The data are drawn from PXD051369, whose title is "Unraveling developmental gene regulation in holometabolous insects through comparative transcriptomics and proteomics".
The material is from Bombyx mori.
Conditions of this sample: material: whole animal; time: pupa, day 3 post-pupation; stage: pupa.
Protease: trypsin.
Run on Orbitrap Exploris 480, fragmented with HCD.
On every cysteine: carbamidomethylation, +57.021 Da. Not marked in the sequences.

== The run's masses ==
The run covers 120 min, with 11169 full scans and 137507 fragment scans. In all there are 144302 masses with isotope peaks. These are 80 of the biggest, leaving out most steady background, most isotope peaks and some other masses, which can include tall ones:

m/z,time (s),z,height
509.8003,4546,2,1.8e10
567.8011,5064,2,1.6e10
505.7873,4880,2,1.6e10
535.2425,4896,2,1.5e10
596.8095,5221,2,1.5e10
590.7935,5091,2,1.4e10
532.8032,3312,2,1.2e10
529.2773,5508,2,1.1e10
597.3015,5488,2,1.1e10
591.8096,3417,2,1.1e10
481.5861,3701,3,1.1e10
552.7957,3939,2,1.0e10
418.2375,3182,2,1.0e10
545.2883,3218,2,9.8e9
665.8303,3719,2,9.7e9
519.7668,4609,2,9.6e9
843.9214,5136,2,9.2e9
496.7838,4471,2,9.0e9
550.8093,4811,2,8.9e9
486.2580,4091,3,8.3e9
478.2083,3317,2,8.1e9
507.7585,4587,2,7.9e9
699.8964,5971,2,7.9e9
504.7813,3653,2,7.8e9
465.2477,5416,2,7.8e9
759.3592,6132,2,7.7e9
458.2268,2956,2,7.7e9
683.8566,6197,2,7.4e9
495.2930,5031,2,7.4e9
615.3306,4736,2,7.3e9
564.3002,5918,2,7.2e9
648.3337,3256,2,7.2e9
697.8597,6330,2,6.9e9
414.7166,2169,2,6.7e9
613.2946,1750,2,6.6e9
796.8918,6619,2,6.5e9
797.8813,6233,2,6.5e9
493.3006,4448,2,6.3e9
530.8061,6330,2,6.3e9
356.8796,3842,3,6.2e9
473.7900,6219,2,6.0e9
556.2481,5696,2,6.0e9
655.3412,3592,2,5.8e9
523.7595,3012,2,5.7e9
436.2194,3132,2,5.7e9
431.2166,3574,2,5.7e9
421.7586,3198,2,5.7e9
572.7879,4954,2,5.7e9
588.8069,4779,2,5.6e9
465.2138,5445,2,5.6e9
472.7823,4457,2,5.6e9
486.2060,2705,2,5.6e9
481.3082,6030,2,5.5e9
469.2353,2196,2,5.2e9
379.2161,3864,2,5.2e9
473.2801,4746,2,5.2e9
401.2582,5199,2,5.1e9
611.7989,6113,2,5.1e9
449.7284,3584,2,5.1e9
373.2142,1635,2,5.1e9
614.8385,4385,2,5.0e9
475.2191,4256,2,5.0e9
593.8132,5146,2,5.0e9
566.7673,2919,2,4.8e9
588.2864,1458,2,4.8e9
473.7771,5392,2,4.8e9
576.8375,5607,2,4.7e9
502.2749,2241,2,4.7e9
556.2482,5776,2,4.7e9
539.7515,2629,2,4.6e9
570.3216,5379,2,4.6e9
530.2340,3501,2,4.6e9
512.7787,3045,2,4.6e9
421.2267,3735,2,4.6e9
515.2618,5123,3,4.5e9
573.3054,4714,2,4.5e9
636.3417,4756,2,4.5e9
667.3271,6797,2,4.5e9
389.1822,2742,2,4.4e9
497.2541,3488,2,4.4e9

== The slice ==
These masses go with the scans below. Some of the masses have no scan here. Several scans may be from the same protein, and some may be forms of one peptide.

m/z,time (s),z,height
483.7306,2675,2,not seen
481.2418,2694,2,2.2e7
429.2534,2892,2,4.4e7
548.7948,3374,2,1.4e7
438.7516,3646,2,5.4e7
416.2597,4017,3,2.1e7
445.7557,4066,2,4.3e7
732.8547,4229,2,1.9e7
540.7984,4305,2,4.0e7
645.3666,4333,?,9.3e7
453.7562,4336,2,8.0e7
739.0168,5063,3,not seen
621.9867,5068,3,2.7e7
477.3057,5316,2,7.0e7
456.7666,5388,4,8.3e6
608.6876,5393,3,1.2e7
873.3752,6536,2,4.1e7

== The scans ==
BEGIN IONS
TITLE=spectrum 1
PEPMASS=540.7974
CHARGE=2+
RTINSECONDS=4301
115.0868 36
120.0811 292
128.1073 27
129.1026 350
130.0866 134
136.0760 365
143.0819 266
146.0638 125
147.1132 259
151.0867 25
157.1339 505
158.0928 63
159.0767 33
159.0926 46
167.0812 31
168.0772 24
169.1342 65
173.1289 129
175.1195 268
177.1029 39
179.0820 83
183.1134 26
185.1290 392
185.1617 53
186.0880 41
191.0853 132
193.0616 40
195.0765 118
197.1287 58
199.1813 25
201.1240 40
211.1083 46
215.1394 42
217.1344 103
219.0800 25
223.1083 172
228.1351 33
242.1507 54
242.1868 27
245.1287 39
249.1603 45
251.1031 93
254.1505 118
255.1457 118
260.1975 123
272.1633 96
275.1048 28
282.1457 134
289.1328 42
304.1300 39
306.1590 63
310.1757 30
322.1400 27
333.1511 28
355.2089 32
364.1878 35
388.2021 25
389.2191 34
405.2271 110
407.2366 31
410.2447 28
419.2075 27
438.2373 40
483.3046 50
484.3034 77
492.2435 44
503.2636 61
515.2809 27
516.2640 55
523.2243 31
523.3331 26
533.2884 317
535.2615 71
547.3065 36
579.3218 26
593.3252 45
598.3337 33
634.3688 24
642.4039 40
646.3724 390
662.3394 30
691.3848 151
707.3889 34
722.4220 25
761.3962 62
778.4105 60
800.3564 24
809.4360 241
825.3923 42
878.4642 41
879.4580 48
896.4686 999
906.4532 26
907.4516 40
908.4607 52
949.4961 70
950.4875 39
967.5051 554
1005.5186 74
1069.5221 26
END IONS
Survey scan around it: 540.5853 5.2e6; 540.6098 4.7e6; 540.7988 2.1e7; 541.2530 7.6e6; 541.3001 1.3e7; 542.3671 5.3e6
Best match: IASYIQVMR, probability 99%
Protein: Vitellogenin domain-containing protein (101743290, A0A8R2M810)
Assigned peaks:
175.1195 y1 +R
306.1590 y2 +M
405.2271 y3 +V
533.2884 y4 +Q
646.3724 y5 +I
809.4360 y6 +Y
896.4686 y7 +S
967.5051 y8 +A
185.1290 b2 +IA
272.1633 b3 +S
158.0928 y1-17
289.1328 y2-17
388.2021 y3-17
515.2809 y4-18
516.2640 y4-17
878.4642 y7-18
949.4961 y8-18
950.4875 y8-17
254.1505 b3-18
157.1339 a2
159.0767 int. AS
223.1083 int. SY-28
228.1351 int. QV
242.1507 int. IQ
251.1031 int. SY
304.1300 int. ASY-18
322.1400 int. ASY
364.1878 int. SYI
492.2435 int. SYIQ
136.0760 Y immonium

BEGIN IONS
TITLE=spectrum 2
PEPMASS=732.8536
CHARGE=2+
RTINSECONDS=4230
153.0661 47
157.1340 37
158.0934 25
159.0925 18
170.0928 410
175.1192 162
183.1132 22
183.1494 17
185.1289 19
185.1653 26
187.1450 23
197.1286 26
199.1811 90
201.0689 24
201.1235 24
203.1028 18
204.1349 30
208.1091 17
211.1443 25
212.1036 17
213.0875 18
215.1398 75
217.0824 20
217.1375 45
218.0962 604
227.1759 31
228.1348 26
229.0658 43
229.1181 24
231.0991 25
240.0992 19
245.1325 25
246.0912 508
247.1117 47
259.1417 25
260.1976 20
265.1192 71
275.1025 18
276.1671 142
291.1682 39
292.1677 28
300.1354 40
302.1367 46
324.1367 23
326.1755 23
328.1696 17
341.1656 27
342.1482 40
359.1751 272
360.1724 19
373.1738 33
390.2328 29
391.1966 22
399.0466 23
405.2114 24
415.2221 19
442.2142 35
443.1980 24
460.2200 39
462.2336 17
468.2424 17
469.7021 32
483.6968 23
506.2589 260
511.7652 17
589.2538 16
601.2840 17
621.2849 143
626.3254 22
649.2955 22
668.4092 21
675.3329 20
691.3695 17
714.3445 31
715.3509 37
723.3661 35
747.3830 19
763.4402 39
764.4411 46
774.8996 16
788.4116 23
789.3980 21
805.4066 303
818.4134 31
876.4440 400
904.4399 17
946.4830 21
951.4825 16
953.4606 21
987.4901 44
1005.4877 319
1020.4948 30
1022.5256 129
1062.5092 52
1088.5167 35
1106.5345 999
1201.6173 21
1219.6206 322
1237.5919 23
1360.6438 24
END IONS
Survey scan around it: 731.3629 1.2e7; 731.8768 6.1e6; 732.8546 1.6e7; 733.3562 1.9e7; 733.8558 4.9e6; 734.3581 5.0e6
Best match: NMITEAAIDTETR, probability 99%
Protein: Vitellogenin domain-containing protein (101743290, A0A8R2M810)
Assigned peaks:
175.1192 y1 +R
276.1671 y2 +T
405.2114 y3 +E
506.2589 y4 +T
621.2849 y5 +D
805.4066 y7 +AI
876.4440 y8 +A
1005.4877 y9 +E
1106.5345 y10 +T
1219.6206 y11 +I
246.0912 b2 +NM
359.1751 b3 +I
460.2200 b4 +T
158.0934 y1-17
259.1417 y2-17
1088.5167 y10-18
1201.6173 y11-18
229.0658 b2-17
341.1656 b3-18
342.1482 b3-17
442.2142 b4-18
443.1980 b4-17
218.0962 a2
157.1340 int. AI-28
185.1289 int. AI
187.1450 int. IT-28
197.1286 int. IT-18
201.1235 int. ID-28
203.1028 int. TE-28
213.0875 int. TE-18
215.1398 int. IT
217.0824 int. DT
217.1375 int. MI-28
229.1181 int. ID
231.0991 int. TE
245.1325 int. MI
302.1367 int. TEA
373.1738 int. TEAA
415.2221 int. ITEA

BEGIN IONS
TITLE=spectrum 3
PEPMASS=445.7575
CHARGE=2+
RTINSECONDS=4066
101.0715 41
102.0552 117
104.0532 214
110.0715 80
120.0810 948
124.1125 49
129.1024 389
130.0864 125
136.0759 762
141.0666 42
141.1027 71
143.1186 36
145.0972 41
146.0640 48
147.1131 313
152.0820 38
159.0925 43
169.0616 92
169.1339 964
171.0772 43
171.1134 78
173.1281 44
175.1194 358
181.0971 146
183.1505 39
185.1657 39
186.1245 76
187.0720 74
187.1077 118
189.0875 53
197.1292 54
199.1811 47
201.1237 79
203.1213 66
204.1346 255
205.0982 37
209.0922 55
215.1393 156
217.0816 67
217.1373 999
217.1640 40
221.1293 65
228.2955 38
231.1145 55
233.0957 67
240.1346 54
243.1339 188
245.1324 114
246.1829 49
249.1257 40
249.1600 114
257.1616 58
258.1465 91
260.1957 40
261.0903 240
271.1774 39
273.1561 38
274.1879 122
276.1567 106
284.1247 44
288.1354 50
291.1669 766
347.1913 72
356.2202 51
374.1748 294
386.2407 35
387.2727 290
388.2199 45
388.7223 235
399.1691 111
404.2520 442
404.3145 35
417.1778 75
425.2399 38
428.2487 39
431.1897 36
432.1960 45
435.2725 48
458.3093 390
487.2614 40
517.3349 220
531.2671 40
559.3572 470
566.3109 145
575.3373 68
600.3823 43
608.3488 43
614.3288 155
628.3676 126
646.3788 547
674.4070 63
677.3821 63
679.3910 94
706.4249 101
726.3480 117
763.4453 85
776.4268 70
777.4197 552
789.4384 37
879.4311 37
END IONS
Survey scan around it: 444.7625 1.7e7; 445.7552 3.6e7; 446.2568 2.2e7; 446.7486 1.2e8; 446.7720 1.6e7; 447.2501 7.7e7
Best match: IMEILSGK, probability 90%
Protein: Vitellogenin domain-containing protein (101743290, A0A8R2M810)
Assigned peaks:
147.1131 y1 +K
204.1346 y2 +G
291.1669 y3 +S
404.2520 y4 +L
517.3349 y5 +I
646.3788 y6 +E
777.4197 y7 +M
245.1324 b2 +IM
374.1748 b3 +E
487.2614 b4 +I
129.1024 y1-18
130.0864 y1-17
186.1245 y2-18
187.1077 y2-17
273.1561 y3-18
386.2407 y4-18
628.3676 y6-18
217.1373 a2
240.1346 int. LSG-18
258.1465 int. LSG
356.2202 int. EIL
102.0552 E immonium
104.0532 M immonium
Probable co-eluting peptide: EGFTALVR (2+, m/z 446.75): y1 175.1194, b2 187.0720, y2 274.1879, y3 387.2727, y4 458.3093, y5 559.3572, y6 706.4249, y7 763.4453

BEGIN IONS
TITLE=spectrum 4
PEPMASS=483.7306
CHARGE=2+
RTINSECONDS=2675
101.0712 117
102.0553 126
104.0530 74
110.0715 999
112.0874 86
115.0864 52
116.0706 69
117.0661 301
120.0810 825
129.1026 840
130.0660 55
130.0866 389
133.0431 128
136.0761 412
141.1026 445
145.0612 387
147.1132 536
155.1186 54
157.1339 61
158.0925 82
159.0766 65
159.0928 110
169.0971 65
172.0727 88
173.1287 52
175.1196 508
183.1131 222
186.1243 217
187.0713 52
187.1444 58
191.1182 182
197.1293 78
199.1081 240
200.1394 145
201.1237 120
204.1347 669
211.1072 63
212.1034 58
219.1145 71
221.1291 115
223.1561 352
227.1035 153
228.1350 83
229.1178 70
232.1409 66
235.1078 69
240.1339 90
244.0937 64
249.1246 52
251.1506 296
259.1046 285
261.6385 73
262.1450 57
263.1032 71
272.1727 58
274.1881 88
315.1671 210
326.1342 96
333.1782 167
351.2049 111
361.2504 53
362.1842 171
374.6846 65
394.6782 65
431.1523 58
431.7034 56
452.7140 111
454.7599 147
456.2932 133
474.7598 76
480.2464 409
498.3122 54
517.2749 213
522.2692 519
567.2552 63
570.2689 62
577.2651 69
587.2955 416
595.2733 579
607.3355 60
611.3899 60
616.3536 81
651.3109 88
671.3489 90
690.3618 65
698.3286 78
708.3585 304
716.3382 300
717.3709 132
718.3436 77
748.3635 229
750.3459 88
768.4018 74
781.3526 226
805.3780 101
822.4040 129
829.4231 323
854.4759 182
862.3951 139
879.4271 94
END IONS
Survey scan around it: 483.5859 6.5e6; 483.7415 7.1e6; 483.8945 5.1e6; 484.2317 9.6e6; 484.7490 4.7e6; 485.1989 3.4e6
Best match: SGNLDFEGK, probability 99%
Protein: Vitellogenin domain-containing protein (101743290, A0A8R2M810)
Assigned peaks:
147.1132 y1 +K
204.1347 y2 +G
333.1782 y3 +E
480.2464 y4 +F
595.2733 y5 +D
708.3585 y6 +L
822.4040 y7 +N
879.4271 y8 +G
145.0612 b2 +SG
259.1046 b3 +N
129.1026 y1-18
130.0866 y1-17
186.1243 y2-18
315.1671 y3-18
577.2651 y5-18
805.3780 y7-17
862.3951 y8-17
431.7034 y8-17^2+
117.0661 a2
102.0553 E immonium
120.0810 F immonium

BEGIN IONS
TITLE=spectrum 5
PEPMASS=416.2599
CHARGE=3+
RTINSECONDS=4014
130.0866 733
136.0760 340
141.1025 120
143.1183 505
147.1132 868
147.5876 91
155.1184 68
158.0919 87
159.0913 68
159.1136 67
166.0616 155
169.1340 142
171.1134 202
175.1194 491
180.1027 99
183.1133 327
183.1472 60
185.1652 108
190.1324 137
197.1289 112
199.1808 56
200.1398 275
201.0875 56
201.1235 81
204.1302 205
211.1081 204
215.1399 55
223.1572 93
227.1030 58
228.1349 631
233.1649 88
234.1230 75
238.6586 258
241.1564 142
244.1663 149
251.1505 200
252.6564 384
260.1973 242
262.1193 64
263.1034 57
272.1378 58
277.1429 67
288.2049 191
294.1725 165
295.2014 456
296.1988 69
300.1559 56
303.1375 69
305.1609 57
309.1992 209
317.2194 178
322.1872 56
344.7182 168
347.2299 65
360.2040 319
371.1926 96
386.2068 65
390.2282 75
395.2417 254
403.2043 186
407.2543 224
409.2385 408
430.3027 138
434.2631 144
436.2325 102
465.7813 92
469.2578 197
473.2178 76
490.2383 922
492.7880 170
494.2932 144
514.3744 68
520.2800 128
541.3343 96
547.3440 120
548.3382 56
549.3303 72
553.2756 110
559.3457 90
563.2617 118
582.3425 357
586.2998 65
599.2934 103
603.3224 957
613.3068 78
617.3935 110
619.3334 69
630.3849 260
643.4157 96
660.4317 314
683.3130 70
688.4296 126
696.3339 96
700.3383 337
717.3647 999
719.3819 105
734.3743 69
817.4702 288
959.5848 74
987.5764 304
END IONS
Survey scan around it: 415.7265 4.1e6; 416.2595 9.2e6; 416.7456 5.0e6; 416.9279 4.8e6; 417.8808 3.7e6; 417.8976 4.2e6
Best match: HRLPLAELGIK, probability 99%
Protein: Vitellogenin domain-containing protein (101743290, A0A8R2M810)
Assigned peaks:
147.1132 y1 +K
260.1973 y2 +I
317.2194 y3 +G
159.1136 y3^2+
430.3027 y4 +L
559.3457 y5 +E
630.3849 y6 +A
294.1725 b2 +HR
147.5876 b2^2+
407.2543 b3 +L
204.1302 b3^2+
252.6564 b4^2+ +P
617.3935 b5 +L
309.1992 b5^2+
688.4296 b6 +A
344.7182 b6^2+
817.4702 b7 +E
409.2385 b7^2+
465.7813 b8^2+ +L
987.5764 b9 +G
494.2932 b9^2+
130.0866 y1-17
541.3343 y5-18
277.1429 b2-17
390.2282 b3-17
660.4317 a6
959.5848 a9
300.1559 int. ELG
371.1926 int. AELG

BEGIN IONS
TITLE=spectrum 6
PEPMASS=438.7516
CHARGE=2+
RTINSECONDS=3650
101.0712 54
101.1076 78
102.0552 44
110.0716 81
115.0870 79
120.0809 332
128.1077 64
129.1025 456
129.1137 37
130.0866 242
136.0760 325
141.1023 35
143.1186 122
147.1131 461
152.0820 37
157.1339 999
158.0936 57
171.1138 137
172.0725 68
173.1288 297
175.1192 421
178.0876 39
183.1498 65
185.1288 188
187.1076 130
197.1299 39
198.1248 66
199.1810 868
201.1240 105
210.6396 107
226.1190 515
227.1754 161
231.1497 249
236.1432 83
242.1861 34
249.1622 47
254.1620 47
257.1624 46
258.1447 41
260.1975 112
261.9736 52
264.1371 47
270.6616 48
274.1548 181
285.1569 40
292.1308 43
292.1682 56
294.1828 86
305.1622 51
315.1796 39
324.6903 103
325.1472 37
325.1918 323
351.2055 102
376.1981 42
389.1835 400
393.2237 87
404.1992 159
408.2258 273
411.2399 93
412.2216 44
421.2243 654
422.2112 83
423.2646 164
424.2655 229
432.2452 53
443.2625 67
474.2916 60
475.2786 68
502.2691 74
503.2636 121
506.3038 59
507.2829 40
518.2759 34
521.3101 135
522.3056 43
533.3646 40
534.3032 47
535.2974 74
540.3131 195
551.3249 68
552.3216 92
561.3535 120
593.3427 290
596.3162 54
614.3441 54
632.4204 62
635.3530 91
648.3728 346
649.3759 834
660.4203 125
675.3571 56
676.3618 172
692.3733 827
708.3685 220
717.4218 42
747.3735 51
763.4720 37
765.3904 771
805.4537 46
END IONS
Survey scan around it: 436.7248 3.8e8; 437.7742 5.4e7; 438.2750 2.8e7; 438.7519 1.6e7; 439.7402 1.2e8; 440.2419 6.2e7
Best match: ALGNIGGFK, probability 99%
Protein: Vitellogenin domain-containing protein (101743290, A0A8R2M810)
Assigned peaks:
147.1131 y1 +K
294.1828 y2 +F
351.2055 y3 +G
408.2258 y4 +G
521.3101 y5 +I
635.3530 y6 +N
692.3733 y7 +G
805.4537 y8 +L
185.1288 b2 +AL
129.1025 y1-18
130.0866 y1-17
157.1339 a2
285.1569 int. LGN
101.1076 K immonium
120.0809 F immonium

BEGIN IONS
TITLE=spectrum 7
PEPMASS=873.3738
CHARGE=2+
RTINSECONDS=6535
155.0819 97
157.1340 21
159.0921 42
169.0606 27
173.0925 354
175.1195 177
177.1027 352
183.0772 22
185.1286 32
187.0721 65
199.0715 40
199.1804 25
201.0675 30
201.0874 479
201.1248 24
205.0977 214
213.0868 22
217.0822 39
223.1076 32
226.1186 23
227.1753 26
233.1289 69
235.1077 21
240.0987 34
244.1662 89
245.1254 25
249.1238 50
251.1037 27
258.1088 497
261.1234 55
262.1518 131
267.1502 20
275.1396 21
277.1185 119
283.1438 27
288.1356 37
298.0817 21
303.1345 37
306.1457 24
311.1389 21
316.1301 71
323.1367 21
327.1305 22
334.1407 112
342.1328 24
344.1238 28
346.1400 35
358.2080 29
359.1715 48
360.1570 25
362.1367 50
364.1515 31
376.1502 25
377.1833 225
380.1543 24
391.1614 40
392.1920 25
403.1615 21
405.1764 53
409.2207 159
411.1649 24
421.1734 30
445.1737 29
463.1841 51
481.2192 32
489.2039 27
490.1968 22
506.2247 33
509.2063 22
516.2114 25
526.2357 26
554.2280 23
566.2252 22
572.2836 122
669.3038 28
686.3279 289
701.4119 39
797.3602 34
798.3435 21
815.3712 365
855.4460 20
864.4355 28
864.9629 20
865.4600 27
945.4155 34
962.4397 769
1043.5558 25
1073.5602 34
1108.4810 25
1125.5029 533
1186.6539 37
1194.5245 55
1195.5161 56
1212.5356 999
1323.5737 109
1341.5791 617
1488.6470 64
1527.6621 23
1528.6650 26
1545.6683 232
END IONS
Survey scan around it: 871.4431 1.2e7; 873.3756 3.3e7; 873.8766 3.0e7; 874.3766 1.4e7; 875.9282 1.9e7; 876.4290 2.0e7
Best match: AEGFESYFENYFSR, probability 99%
Protein: Vitellogenin domain-containing protein (101743290, A0A8R2M810)
Assigned peaks:
175.1195 y1 +R
262.1518 y2 +S
409.2207 y3 +F
572.2836 y4 +Y
686.3279 y5 +N
815.3712 y6 +E
962.4397 y7 +F
1125.5029 y8 +Y
1212.5356 y9 +S
1341.5791 y10 +E
1488.6470 y11 +F
1545.6683 y12 +G
201.0874 b2 +AE
258.1088 b3 +G
405.1764 b4 +F
245.1254 y2-17
392.1920 y3-17
669.3038 y5-17
797.3602 y6-18
798.3435 y6-17
945.4155 y7-17
1108.4810 y8-17
1194.5245 y9-18
1195.5161 y9-17
1323.5737 y10-18
1527.6621 y12-18
183.0772 b2-18
240.0987 b3-18
516.2114 b5-18
173.0925 a2
377.1833 a4
169.0606 int. EG-18
177.1027 int. GF-28
187.0721 int. EG
199.0715 int. ES-18
205.0977 int. GF
217.0822 int. ES
223.1076 int. SY-28
235.1077 int. FS
249.1238 int. FE-28
251.1037 int. SY
277.1185 int. FE
283.1438 int. YF-28
311.1389 int. YF
316.1301 int. EGF-18
334.1407 int. EGF
346.1400 int. FES-18
364.1515 int. FES
391.1614 int. FEN
421.1734 int. GFES
463.1841 int. EGFE
554.2280 int. YFEN
1528.6650 y12-18 13C

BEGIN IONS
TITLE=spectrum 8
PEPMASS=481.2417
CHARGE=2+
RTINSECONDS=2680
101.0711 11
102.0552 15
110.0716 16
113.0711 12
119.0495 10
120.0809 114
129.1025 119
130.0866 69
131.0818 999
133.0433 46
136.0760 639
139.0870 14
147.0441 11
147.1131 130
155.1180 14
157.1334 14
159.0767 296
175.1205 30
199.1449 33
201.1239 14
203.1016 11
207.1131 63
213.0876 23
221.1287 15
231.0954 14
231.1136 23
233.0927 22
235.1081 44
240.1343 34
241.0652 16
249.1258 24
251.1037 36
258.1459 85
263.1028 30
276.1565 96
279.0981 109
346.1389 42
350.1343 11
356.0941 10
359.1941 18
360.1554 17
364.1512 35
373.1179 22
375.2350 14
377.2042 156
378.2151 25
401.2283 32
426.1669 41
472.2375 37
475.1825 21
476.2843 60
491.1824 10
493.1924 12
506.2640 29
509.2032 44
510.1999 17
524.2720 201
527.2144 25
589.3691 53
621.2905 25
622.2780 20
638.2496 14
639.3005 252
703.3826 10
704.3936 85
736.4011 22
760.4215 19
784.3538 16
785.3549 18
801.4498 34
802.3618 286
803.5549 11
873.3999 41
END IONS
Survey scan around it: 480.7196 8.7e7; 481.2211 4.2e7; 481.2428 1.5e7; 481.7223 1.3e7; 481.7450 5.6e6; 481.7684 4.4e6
Best match: CPDLTTVR, probability 90%
Protein: Vitellogenin domain-containing protein (101743290, A0A8R2M810)
Assigned peaks:
175.1205 y1 +R
375.2350 y3 +TV
476.2843 y4 +T
589.3691 y5 +L
704.3936 y6 +D
801.4498 y7 +P
401.2283 y7^2+
373.1179 b3 +CPD
133.0433 a1
472.2375 precursor-18^2+
Probable co-eluting peptide: SAYDFTEK (2+, m/z 480.72): y1 147.1131, b2 159.0767, y2 276.1565, y3 377.2042, y4 524.2720, y5 639.3005, y6 802.3618, y7 873.3999

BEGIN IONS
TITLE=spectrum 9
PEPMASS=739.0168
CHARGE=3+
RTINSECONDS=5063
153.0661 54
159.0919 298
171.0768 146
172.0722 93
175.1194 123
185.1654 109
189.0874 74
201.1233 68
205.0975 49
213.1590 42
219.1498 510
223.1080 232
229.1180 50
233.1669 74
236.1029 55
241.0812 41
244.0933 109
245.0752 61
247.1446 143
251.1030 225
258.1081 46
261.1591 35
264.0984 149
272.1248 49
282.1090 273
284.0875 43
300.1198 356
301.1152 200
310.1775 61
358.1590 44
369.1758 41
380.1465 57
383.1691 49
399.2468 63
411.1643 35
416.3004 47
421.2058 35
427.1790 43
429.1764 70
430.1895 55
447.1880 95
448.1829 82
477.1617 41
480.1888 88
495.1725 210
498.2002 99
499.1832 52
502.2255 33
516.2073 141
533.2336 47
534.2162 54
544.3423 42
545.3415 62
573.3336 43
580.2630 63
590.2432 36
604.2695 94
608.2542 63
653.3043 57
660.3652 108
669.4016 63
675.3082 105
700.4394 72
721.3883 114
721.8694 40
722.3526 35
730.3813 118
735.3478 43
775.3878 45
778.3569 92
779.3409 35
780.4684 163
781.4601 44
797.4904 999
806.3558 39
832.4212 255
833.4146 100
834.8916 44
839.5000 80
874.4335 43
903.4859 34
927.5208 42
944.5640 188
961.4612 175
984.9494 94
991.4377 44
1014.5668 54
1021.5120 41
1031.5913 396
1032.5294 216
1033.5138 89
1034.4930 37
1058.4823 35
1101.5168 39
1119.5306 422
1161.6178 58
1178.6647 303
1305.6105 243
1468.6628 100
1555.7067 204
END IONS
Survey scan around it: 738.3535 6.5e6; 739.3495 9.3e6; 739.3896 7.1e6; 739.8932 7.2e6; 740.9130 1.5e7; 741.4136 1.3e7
Best match: VFGNEISYWSAEGDDEIRK, probability 99%
Protein: Vitellogenin domain-containing protein (101743290, A0A8R2M810)
Assigned peaks:
416.3004 y3 +IRK
545.3415 y4 +E
660.3652 y5 +D
775.3878 y6 +D
832.4212 y7 +G
961.4612 y8 +E
1119.5306 y10 +SA
1305.6105 y11 +W
653.3043 y11^2+
1468.6628 y12 +Y
1555.7067 y13 +S
778.3569 y13^2+
834.8916 y14^2+ +I
984.9494 y17^2+ +GNE
1058.4823 y18^2+ +F
247.1446 b2 +VF
1101.5168 y10-18
219.1498 a2
258.1081 int. AEG
301.1152 int. GNE
358.1590 int. DEI
448.1829 int. FGNE
159.0919 W immonium

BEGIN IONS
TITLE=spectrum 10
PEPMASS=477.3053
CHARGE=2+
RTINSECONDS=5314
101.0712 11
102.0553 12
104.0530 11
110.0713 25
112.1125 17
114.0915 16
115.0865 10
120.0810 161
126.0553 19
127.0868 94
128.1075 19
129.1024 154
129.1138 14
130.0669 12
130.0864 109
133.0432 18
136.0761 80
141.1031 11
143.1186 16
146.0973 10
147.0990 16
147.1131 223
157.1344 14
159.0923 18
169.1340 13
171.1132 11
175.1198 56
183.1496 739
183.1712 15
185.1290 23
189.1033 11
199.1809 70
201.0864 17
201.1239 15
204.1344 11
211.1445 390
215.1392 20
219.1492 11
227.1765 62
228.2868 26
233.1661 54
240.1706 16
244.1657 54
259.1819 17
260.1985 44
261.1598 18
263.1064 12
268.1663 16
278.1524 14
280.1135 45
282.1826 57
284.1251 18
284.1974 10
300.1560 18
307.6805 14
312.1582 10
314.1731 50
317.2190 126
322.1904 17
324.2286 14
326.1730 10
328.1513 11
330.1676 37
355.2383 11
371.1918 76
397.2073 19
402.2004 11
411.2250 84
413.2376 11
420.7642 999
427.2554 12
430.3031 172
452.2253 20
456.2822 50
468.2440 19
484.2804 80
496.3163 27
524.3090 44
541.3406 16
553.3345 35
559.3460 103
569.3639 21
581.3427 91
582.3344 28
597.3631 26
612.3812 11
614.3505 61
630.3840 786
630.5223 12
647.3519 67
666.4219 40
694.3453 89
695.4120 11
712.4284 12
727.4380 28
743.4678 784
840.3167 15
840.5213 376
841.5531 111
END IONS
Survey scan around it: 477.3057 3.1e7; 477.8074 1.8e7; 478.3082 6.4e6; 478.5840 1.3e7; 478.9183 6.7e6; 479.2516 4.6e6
Relative to scan 5, the neutral mass is about 293.16 Da lighter. Recurring here: scan 5's y1, y2, y3, y4, y5 and y6. Moved by the same mass: scan 5's b5 to 324.2286 (b3 here), b7 to 524.3090 (b5 here).
Best match: LPLAELGIK, probability 99%
Protein: Vitellogenin domain-containing protein (101743290, A0A8R2M810)
Assigned peaks:
147.1131 y1 +K
260.1985 y2 +I
317.2190 y3 +G
430.3031 y4 +L
559.3460 y5 +E
630.3840 y6 +A
743.4678 y7 +L
840.5213 y8 +P
420.7642 y8^2+
211.1445 b2 +LP
324.2286 b3 +L
524.3090 b5 +AE
129.1024 y1-18
130.0864 y1-17
541.3406 y5-18
183.1496 a2
496.3163 a5
143.1186 int. LG-28
157.1344 int. LA-28
171.1132 int. LG
185.1290 int. LA
201.0864 int. AE
282.1826 int. PLA
284.1974 int. LGI
300.1560 int. ELG
314.1731 int. LAE
371.1918 int. AELG
411.2250 int. PLAE
413.2376 int. ELGI
427.2554 int. LAEL
102.0553 E immonium

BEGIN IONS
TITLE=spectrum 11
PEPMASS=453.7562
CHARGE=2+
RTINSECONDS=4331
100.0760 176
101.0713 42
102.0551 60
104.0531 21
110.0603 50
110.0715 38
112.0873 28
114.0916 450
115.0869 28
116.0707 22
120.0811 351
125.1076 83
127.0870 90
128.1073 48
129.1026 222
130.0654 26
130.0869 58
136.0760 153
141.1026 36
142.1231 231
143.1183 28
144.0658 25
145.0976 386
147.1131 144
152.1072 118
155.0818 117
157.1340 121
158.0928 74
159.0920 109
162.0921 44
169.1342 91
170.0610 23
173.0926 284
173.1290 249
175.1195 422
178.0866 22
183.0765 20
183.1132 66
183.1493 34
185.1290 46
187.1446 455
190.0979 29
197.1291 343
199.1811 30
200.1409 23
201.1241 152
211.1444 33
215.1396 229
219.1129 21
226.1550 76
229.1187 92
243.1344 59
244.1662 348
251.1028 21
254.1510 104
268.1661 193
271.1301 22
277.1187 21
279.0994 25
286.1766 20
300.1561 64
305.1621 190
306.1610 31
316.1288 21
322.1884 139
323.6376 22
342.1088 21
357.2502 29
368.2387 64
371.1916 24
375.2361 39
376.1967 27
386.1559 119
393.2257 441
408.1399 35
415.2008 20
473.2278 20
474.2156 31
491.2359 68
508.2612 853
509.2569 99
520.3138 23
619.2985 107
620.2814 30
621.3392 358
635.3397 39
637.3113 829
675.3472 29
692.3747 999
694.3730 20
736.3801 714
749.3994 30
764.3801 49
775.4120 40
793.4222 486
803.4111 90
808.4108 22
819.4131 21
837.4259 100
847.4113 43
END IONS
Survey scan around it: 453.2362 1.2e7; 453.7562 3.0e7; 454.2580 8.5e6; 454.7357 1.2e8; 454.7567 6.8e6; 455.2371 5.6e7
Best match: LTAIDAFR, probability 99%
Protein: Vitellogenin domain-containing protein (101743290, A0A8R2M810)
Assigned peaks:
175.1195 y1 +R
322.1884 y2 +F
393.2257 y3 +A
621.3392 y5 +ID
692.3747 y6 +A
793.4222 y7 +T
215.1396 b2 +LT
286.1766 b3 +A
158.0928 y1-17
305.1621 y2-17
376.1967 y3-17
675.3472 y6-17
775.4120 y7-18
197.1291 b2-18
268.1661 b3-18
187.1446 a2
145.0976 int. TA-28
155.0818 int. TA-18
157.1340 int. AI-28
173.0926 int. TA
185.1290 int. AI
201.1241 int. ID-28
219.1129 int. AF
229.1187 int. ID
300.1561 int. AID
371.1916 int. AIDA
112.0873 R-17 immonium
120.0811 F immonium

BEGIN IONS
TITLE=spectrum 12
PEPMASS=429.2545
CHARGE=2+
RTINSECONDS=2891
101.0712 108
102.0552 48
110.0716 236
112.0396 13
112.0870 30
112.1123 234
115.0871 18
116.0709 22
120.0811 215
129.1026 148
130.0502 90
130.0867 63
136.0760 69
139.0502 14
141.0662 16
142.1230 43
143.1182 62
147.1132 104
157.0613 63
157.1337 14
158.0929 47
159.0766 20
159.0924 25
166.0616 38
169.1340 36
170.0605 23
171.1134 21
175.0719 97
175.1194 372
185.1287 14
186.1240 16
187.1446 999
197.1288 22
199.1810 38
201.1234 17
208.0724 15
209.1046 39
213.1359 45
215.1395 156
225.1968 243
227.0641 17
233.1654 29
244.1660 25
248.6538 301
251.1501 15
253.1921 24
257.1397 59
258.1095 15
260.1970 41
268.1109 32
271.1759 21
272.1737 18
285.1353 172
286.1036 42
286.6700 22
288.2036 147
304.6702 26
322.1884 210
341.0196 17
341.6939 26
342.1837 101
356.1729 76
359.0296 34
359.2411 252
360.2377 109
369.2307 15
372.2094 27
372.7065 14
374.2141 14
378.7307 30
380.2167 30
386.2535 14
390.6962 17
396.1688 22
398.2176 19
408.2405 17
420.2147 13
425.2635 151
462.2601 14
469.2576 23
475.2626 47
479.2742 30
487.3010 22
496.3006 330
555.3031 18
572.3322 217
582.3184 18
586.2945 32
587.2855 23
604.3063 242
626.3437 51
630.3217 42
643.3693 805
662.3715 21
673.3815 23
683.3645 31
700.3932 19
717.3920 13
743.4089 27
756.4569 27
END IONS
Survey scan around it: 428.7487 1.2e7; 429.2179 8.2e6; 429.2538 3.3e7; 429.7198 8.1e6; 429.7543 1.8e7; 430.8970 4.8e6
Best match: TIFHALR, probability 99%
Protein: Vitellogenin domain-containing protein (101743290, A0A8R2M810)
Assigned peaks:
175.1194 y1 +R
288.2036 y2 +L
359.2411 y3 +A
496.3006 y4 +H
248.6538 y4^2+
643.3693 y5 +F
322.1884 y5^2+
756.4569 y6 +I
378.7307 y6^2+
215.1395 b2 +TI
158.0929 y1-17
271.1759 y2-17
479.2742 y4-17
626.3437 y5-17
197.1288 b2-18
187.1446 a2
157.1337 int. AL-28
185.1287 int. AL
209.1046 int. HA
257.1397 int. FH-28
285.1353 int. FH
356.1729 int. FHA
398.2176 int. IFH
469.2576 int. IFHA
110.0716 H immonium
112.0870 R-17 immonium
120.0811 F immonium

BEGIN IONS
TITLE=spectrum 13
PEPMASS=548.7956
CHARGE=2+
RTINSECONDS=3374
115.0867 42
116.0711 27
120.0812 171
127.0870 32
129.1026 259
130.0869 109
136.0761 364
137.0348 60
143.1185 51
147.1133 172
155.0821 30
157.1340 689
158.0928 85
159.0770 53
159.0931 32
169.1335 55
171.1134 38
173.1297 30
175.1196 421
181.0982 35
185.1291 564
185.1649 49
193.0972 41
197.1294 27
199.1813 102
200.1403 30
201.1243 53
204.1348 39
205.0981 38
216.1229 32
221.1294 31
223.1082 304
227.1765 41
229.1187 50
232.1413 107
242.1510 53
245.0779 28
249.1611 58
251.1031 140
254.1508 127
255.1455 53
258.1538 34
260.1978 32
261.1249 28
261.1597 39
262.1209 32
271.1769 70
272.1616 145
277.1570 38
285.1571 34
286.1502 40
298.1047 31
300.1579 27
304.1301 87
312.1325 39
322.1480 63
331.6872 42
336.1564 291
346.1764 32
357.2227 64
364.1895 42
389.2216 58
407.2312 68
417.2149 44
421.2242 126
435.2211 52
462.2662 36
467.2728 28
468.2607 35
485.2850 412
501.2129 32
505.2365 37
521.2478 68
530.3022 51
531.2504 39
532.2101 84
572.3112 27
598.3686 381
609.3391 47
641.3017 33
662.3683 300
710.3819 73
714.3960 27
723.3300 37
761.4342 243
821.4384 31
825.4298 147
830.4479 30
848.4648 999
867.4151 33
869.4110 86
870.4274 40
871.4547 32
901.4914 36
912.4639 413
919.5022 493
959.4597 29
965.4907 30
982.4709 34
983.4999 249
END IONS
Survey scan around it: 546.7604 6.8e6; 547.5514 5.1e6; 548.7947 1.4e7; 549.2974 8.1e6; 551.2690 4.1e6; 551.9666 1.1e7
Compared with scan 1, the neutral mass is about 16.00 Da heavier. Shared peaks include scan 1's b2, b3 and y1. Shifted by that mass: scan 1's y3 to 421.2242, y5 to 662.3683, y6 to 825.4298, y7 to 912.4639, y8 to 983.4999.
Best match: IASYIQVM[+15.9949]R, probability 99%
Protein: Vitellogenin domain-containing protein (101743290, A0A8R2M810)
Assigned peaks:
175.1196 y1 +R
421.2242 y3 +VM[+15.9949]
662.3683 y5 +IQ
331.6872 y5^2+
825.4298 y6 +Y
912.4639 y7 +S
983.4999 y8 +A
185.1291 b2 +IA
272.1616 b3 +S
435.2211 b4 +Y
158.0928 y1-17
357.2227 y3-64
485.2850 y4-64
598.3686 y5-64
761.4342 y6-64
848.4648 y7-64
919.5022 y8-64
965.4907 y8-18
254.1508 b3-18
417.2149 b4-18
530.3022 b5-18
157.1340 a2
407.2312 a4
346.1764 int. SYI-18
364.1895 int. SYI
136.0761 Y immonium

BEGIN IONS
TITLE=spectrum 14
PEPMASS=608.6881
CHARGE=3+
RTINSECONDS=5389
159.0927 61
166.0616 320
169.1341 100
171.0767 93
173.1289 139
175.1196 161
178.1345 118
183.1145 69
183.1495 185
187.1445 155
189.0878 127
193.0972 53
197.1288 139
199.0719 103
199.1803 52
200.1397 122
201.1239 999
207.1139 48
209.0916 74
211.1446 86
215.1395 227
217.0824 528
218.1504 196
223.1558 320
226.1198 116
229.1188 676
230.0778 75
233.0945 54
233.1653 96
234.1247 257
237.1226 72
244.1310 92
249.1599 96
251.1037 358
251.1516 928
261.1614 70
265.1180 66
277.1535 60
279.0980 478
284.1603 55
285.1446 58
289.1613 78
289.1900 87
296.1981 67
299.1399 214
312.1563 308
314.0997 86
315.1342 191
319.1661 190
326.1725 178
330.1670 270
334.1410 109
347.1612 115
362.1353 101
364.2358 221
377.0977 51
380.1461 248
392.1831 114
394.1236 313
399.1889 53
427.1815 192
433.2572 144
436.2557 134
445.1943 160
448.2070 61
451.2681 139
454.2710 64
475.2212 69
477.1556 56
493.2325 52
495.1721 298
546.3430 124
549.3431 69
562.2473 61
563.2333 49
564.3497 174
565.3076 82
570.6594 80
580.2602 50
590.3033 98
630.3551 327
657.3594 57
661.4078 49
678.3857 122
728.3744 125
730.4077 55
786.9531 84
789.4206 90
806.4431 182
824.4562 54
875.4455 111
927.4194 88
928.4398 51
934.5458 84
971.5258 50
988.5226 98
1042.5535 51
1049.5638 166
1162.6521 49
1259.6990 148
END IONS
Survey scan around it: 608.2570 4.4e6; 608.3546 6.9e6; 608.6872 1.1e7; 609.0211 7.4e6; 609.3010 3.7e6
Best match: LHLSLPIDKQEIFAAK as its M+1 isotope, probability 99%
Protein: Vitellogenin domain-containing protein (101743290, A0A8R2M810)
Assigned peaks:
218.1504 y2 +AK
289.1900 y3 +A
436.2557 y4 +F
549.3431 y5 +I
678.3857 y6 +E
806.4431 y7 +Q
934.5458 y8 +K
1049.5638 y9 +D
1162.6521 y10 +I
1259.6990 y11 +P
630.3551 y11^2+
730.4077 y13^2+ +SL
786.9531 y14^2+ +L
570.6594 y15^3+ +H
251.1516 b2 +LH
364.2358 b3 +L
451.2681 b4 +S
564.3497 b5 +L
661.4078 b6 +P
200.1397 y2-18
201.1239 y2-17
789.4206 y7-17
433.2572 b4-18
546.3430 b5-18
223.1558 a2
326.1725 int. PID
454.2710 int. PIDK

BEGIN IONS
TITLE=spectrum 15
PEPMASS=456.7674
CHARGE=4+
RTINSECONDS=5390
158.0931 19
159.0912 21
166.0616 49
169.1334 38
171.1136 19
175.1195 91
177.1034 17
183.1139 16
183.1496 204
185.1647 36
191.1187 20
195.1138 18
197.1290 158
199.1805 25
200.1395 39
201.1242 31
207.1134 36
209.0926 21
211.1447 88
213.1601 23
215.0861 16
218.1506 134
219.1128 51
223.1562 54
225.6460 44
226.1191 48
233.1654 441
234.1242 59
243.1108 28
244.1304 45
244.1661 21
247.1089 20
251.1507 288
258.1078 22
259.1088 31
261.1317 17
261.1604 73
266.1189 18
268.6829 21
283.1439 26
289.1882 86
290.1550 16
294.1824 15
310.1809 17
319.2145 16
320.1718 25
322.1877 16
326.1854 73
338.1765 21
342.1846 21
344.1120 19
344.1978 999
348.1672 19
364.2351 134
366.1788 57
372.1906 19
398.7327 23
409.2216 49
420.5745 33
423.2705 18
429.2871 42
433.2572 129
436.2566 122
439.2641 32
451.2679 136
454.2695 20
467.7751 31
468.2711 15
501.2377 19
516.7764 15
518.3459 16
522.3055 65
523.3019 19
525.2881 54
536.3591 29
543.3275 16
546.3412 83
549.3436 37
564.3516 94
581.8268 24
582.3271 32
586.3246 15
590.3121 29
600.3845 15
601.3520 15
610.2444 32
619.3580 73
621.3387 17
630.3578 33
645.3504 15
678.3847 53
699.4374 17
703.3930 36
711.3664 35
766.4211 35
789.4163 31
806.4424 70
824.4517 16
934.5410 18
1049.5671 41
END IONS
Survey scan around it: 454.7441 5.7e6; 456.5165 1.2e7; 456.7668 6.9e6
Best match: LHLSLPIDKQEIFAAK as its M+1 isotope, probability 99%
Protein: Vitellogenin domain-containing protein (101743290, A0A8R2M810)
Assigned peaks:
218.1506 y2 +AK
289.1882 y3 +A
436.2566 y4 +F
549.3436 y5 +I
678.3847 y6 +E
806.4424 y7 +Q
934.5410 y8 +K
467.7751 y8^2+
1049.5671 y9 +D
525.2881 y9^2+
581.8268 y10^2+ +I
630.3578 y11^2+ +P
420.5745 y11^3+
251.1507 b2 +LH
364.2351 b3 +L
451.2679 b4 +S
564.3516 b5 +L
200.1395 y2-18
201.1242 y2-17
789.4163 y7-17
516.7764 y9-17^2+
433.2572 b4-18
546.3412 b5-18
223.1562 a2
423.2705 a4
536.3591 a5
372.1906 int. DKQ
454.2695 int. PIDK
582.3271 int. PIDKQ
711.3664 int. PIDKQE

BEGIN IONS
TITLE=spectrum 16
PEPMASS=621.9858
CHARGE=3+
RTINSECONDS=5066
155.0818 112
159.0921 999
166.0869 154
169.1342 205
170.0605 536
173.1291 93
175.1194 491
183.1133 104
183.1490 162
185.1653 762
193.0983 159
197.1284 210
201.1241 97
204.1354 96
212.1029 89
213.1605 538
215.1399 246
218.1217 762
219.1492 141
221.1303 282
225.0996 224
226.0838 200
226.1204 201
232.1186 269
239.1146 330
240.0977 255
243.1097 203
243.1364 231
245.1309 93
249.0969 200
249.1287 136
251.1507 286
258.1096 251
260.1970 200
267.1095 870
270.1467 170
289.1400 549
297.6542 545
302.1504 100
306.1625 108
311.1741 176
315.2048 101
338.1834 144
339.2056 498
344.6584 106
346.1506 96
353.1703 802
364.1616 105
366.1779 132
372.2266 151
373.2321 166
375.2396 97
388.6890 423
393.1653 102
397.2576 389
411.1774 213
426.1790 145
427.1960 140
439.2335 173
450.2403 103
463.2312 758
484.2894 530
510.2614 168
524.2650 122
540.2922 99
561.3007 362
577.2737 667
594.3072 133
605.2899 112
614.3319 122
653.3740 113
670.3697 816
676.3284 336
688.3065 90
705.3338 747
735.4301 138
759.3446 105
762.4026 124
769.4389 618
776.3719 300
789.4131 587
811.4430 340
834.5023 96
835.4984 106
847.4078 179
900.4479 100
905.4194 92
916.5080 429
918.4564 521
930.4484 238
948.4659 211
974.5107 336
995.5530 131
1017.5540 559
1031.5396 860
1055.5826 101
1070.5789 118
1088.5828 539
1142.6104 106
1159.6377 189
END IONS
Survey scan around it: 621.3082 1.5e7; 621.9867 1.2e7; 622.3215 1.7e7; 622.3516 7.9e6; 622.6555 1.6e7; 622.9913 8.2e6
Best match: HEPVNQAATFVWSHLK, probability 90%
Protein: Vitellogenin domain-containing protein (101743290, A0A8R2M810)
Assigned peaks:
260.1970 y2 +LK
397.2576 y3 +H
484.2894 y4 +S
670.3697 y5 +W
769.4389 y6 +V
916.5080 y7 +F
1017.5540 y8 +T
1088.5828 y9 +A
1159.6377 y10 +A
267.1095 b2 +HE
364.1616 b3 +P
463.2312 b4 +V
232.1186 b4^2+
577.2737 b5 +N
289.1400 b5^2+
705.3338 b6 +Q
353.1703 b6^2+
776.3719 b7 +A
388.6890 b7^2+
847.4078 b8 +A
948.4659 b9 +T
450.2403 y7-17^2+
1070.5789 y9-18
1142.6104 y10-17
249.0969 b2-18
346.1506 b3-18
688.3065 b6-17
344.6584 b6-17^2+
759.3446 b7-17
930.4484 b9-18
239.1146 a2
169.1342 int. PV-28
197.1284 int. PV
225.0996 int. SH
243.1097 int. NQ
251.1507 int. HL
311.1741 int. PVN
338.1834 int. SHL
393.1653 int. WSH-18
411.1774 int. WSH
439.2335 int. PVNQ
524.2650 int. WSHL
159.0921 W immonium
Probable co-eluting peptide: LVLELDGETVR (2+, m/z 622.35): y1 175.1194, b2 213.1605, y5 561.3007, y6 676.3284, y7 789.4131, y8 918.4564, y9 1031.5396

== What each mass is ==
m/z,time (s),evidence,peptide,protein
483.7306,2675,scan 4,SGNLDFEGK,Vitellogenin domain-containing protein (A0A8R2M810)
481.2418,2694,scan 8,CPDLTTVR,Vitellogenin domain-containing protein (A0A8R2M810)
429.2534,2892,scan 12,TIFHALR,Vitellogenin domain-containing protein (A0A8R2M810)
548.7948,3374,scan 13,IASYIQVM[+15.9949]R,Vitellogenin domain-containing protein (A0A8R2M810)
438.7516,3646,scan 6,ALGNIGGFK,Vitellogenin domain-containing protein (A0A8R2M810)
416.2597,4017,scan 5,HRLPLAELGIK,Vitellogenin domain-containing protein (A0A8R2M810)
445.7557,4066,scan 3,IMEILSGK,Vitellogenin domain-containing protein (A0A8R2M810)
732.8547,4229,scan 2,NMITEAAIDTETR,Vitellogenin domain-containing protein (A0A8R2M810)
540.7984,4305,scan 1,IASYIQVMR,Vitellogenin domain-containing protein (A0A8R2M810)
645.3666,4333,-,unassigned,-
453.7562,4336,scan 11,LTAIDAFR,Vitellogenin domain-containing protein (A0A8R2M810)
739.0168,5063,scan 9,VFGNEISYWSAEGDDEIRK,Vitellogenin domain-containing protein (A0A8R2M810)
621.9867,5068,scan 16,HEPVNQAATFVWSHLK,Vitellogenin domain-containing protein (A0A8R2M810)
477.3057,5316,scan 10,LPLAELGIK,Vitellogenin domain-containing protein (A0A8R2M810)
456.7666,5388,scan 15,LHLSLPIDKQEIFAAK as its M+1 isotope,Vitellogenin domain-containing protein (A0A8R2M810)
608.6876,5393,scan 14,LHLSLPIDKQEIFAAK as its M+1 isotope,Vitellogenin domain-containing protein (A0A8R2M810)
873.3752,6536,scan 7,AEGFESYFENYFSR,Vitellogenin domain-containing protein (A0A8R2M810)

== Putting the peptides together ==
- Scans 1, 2, 3, 4, 5, 6, 7, 8, 9, 10, 11, 12, 13, 14, 15 and 16: 14 peptides of Vitellogenin domain-containing protein (101743290, A0A8R2M810). These scans cover residues 404-416, 513-521, 543-550, 576-615, 706-719, 763-792, 803-810, 860-868 and 919-934 of its 4169 residues.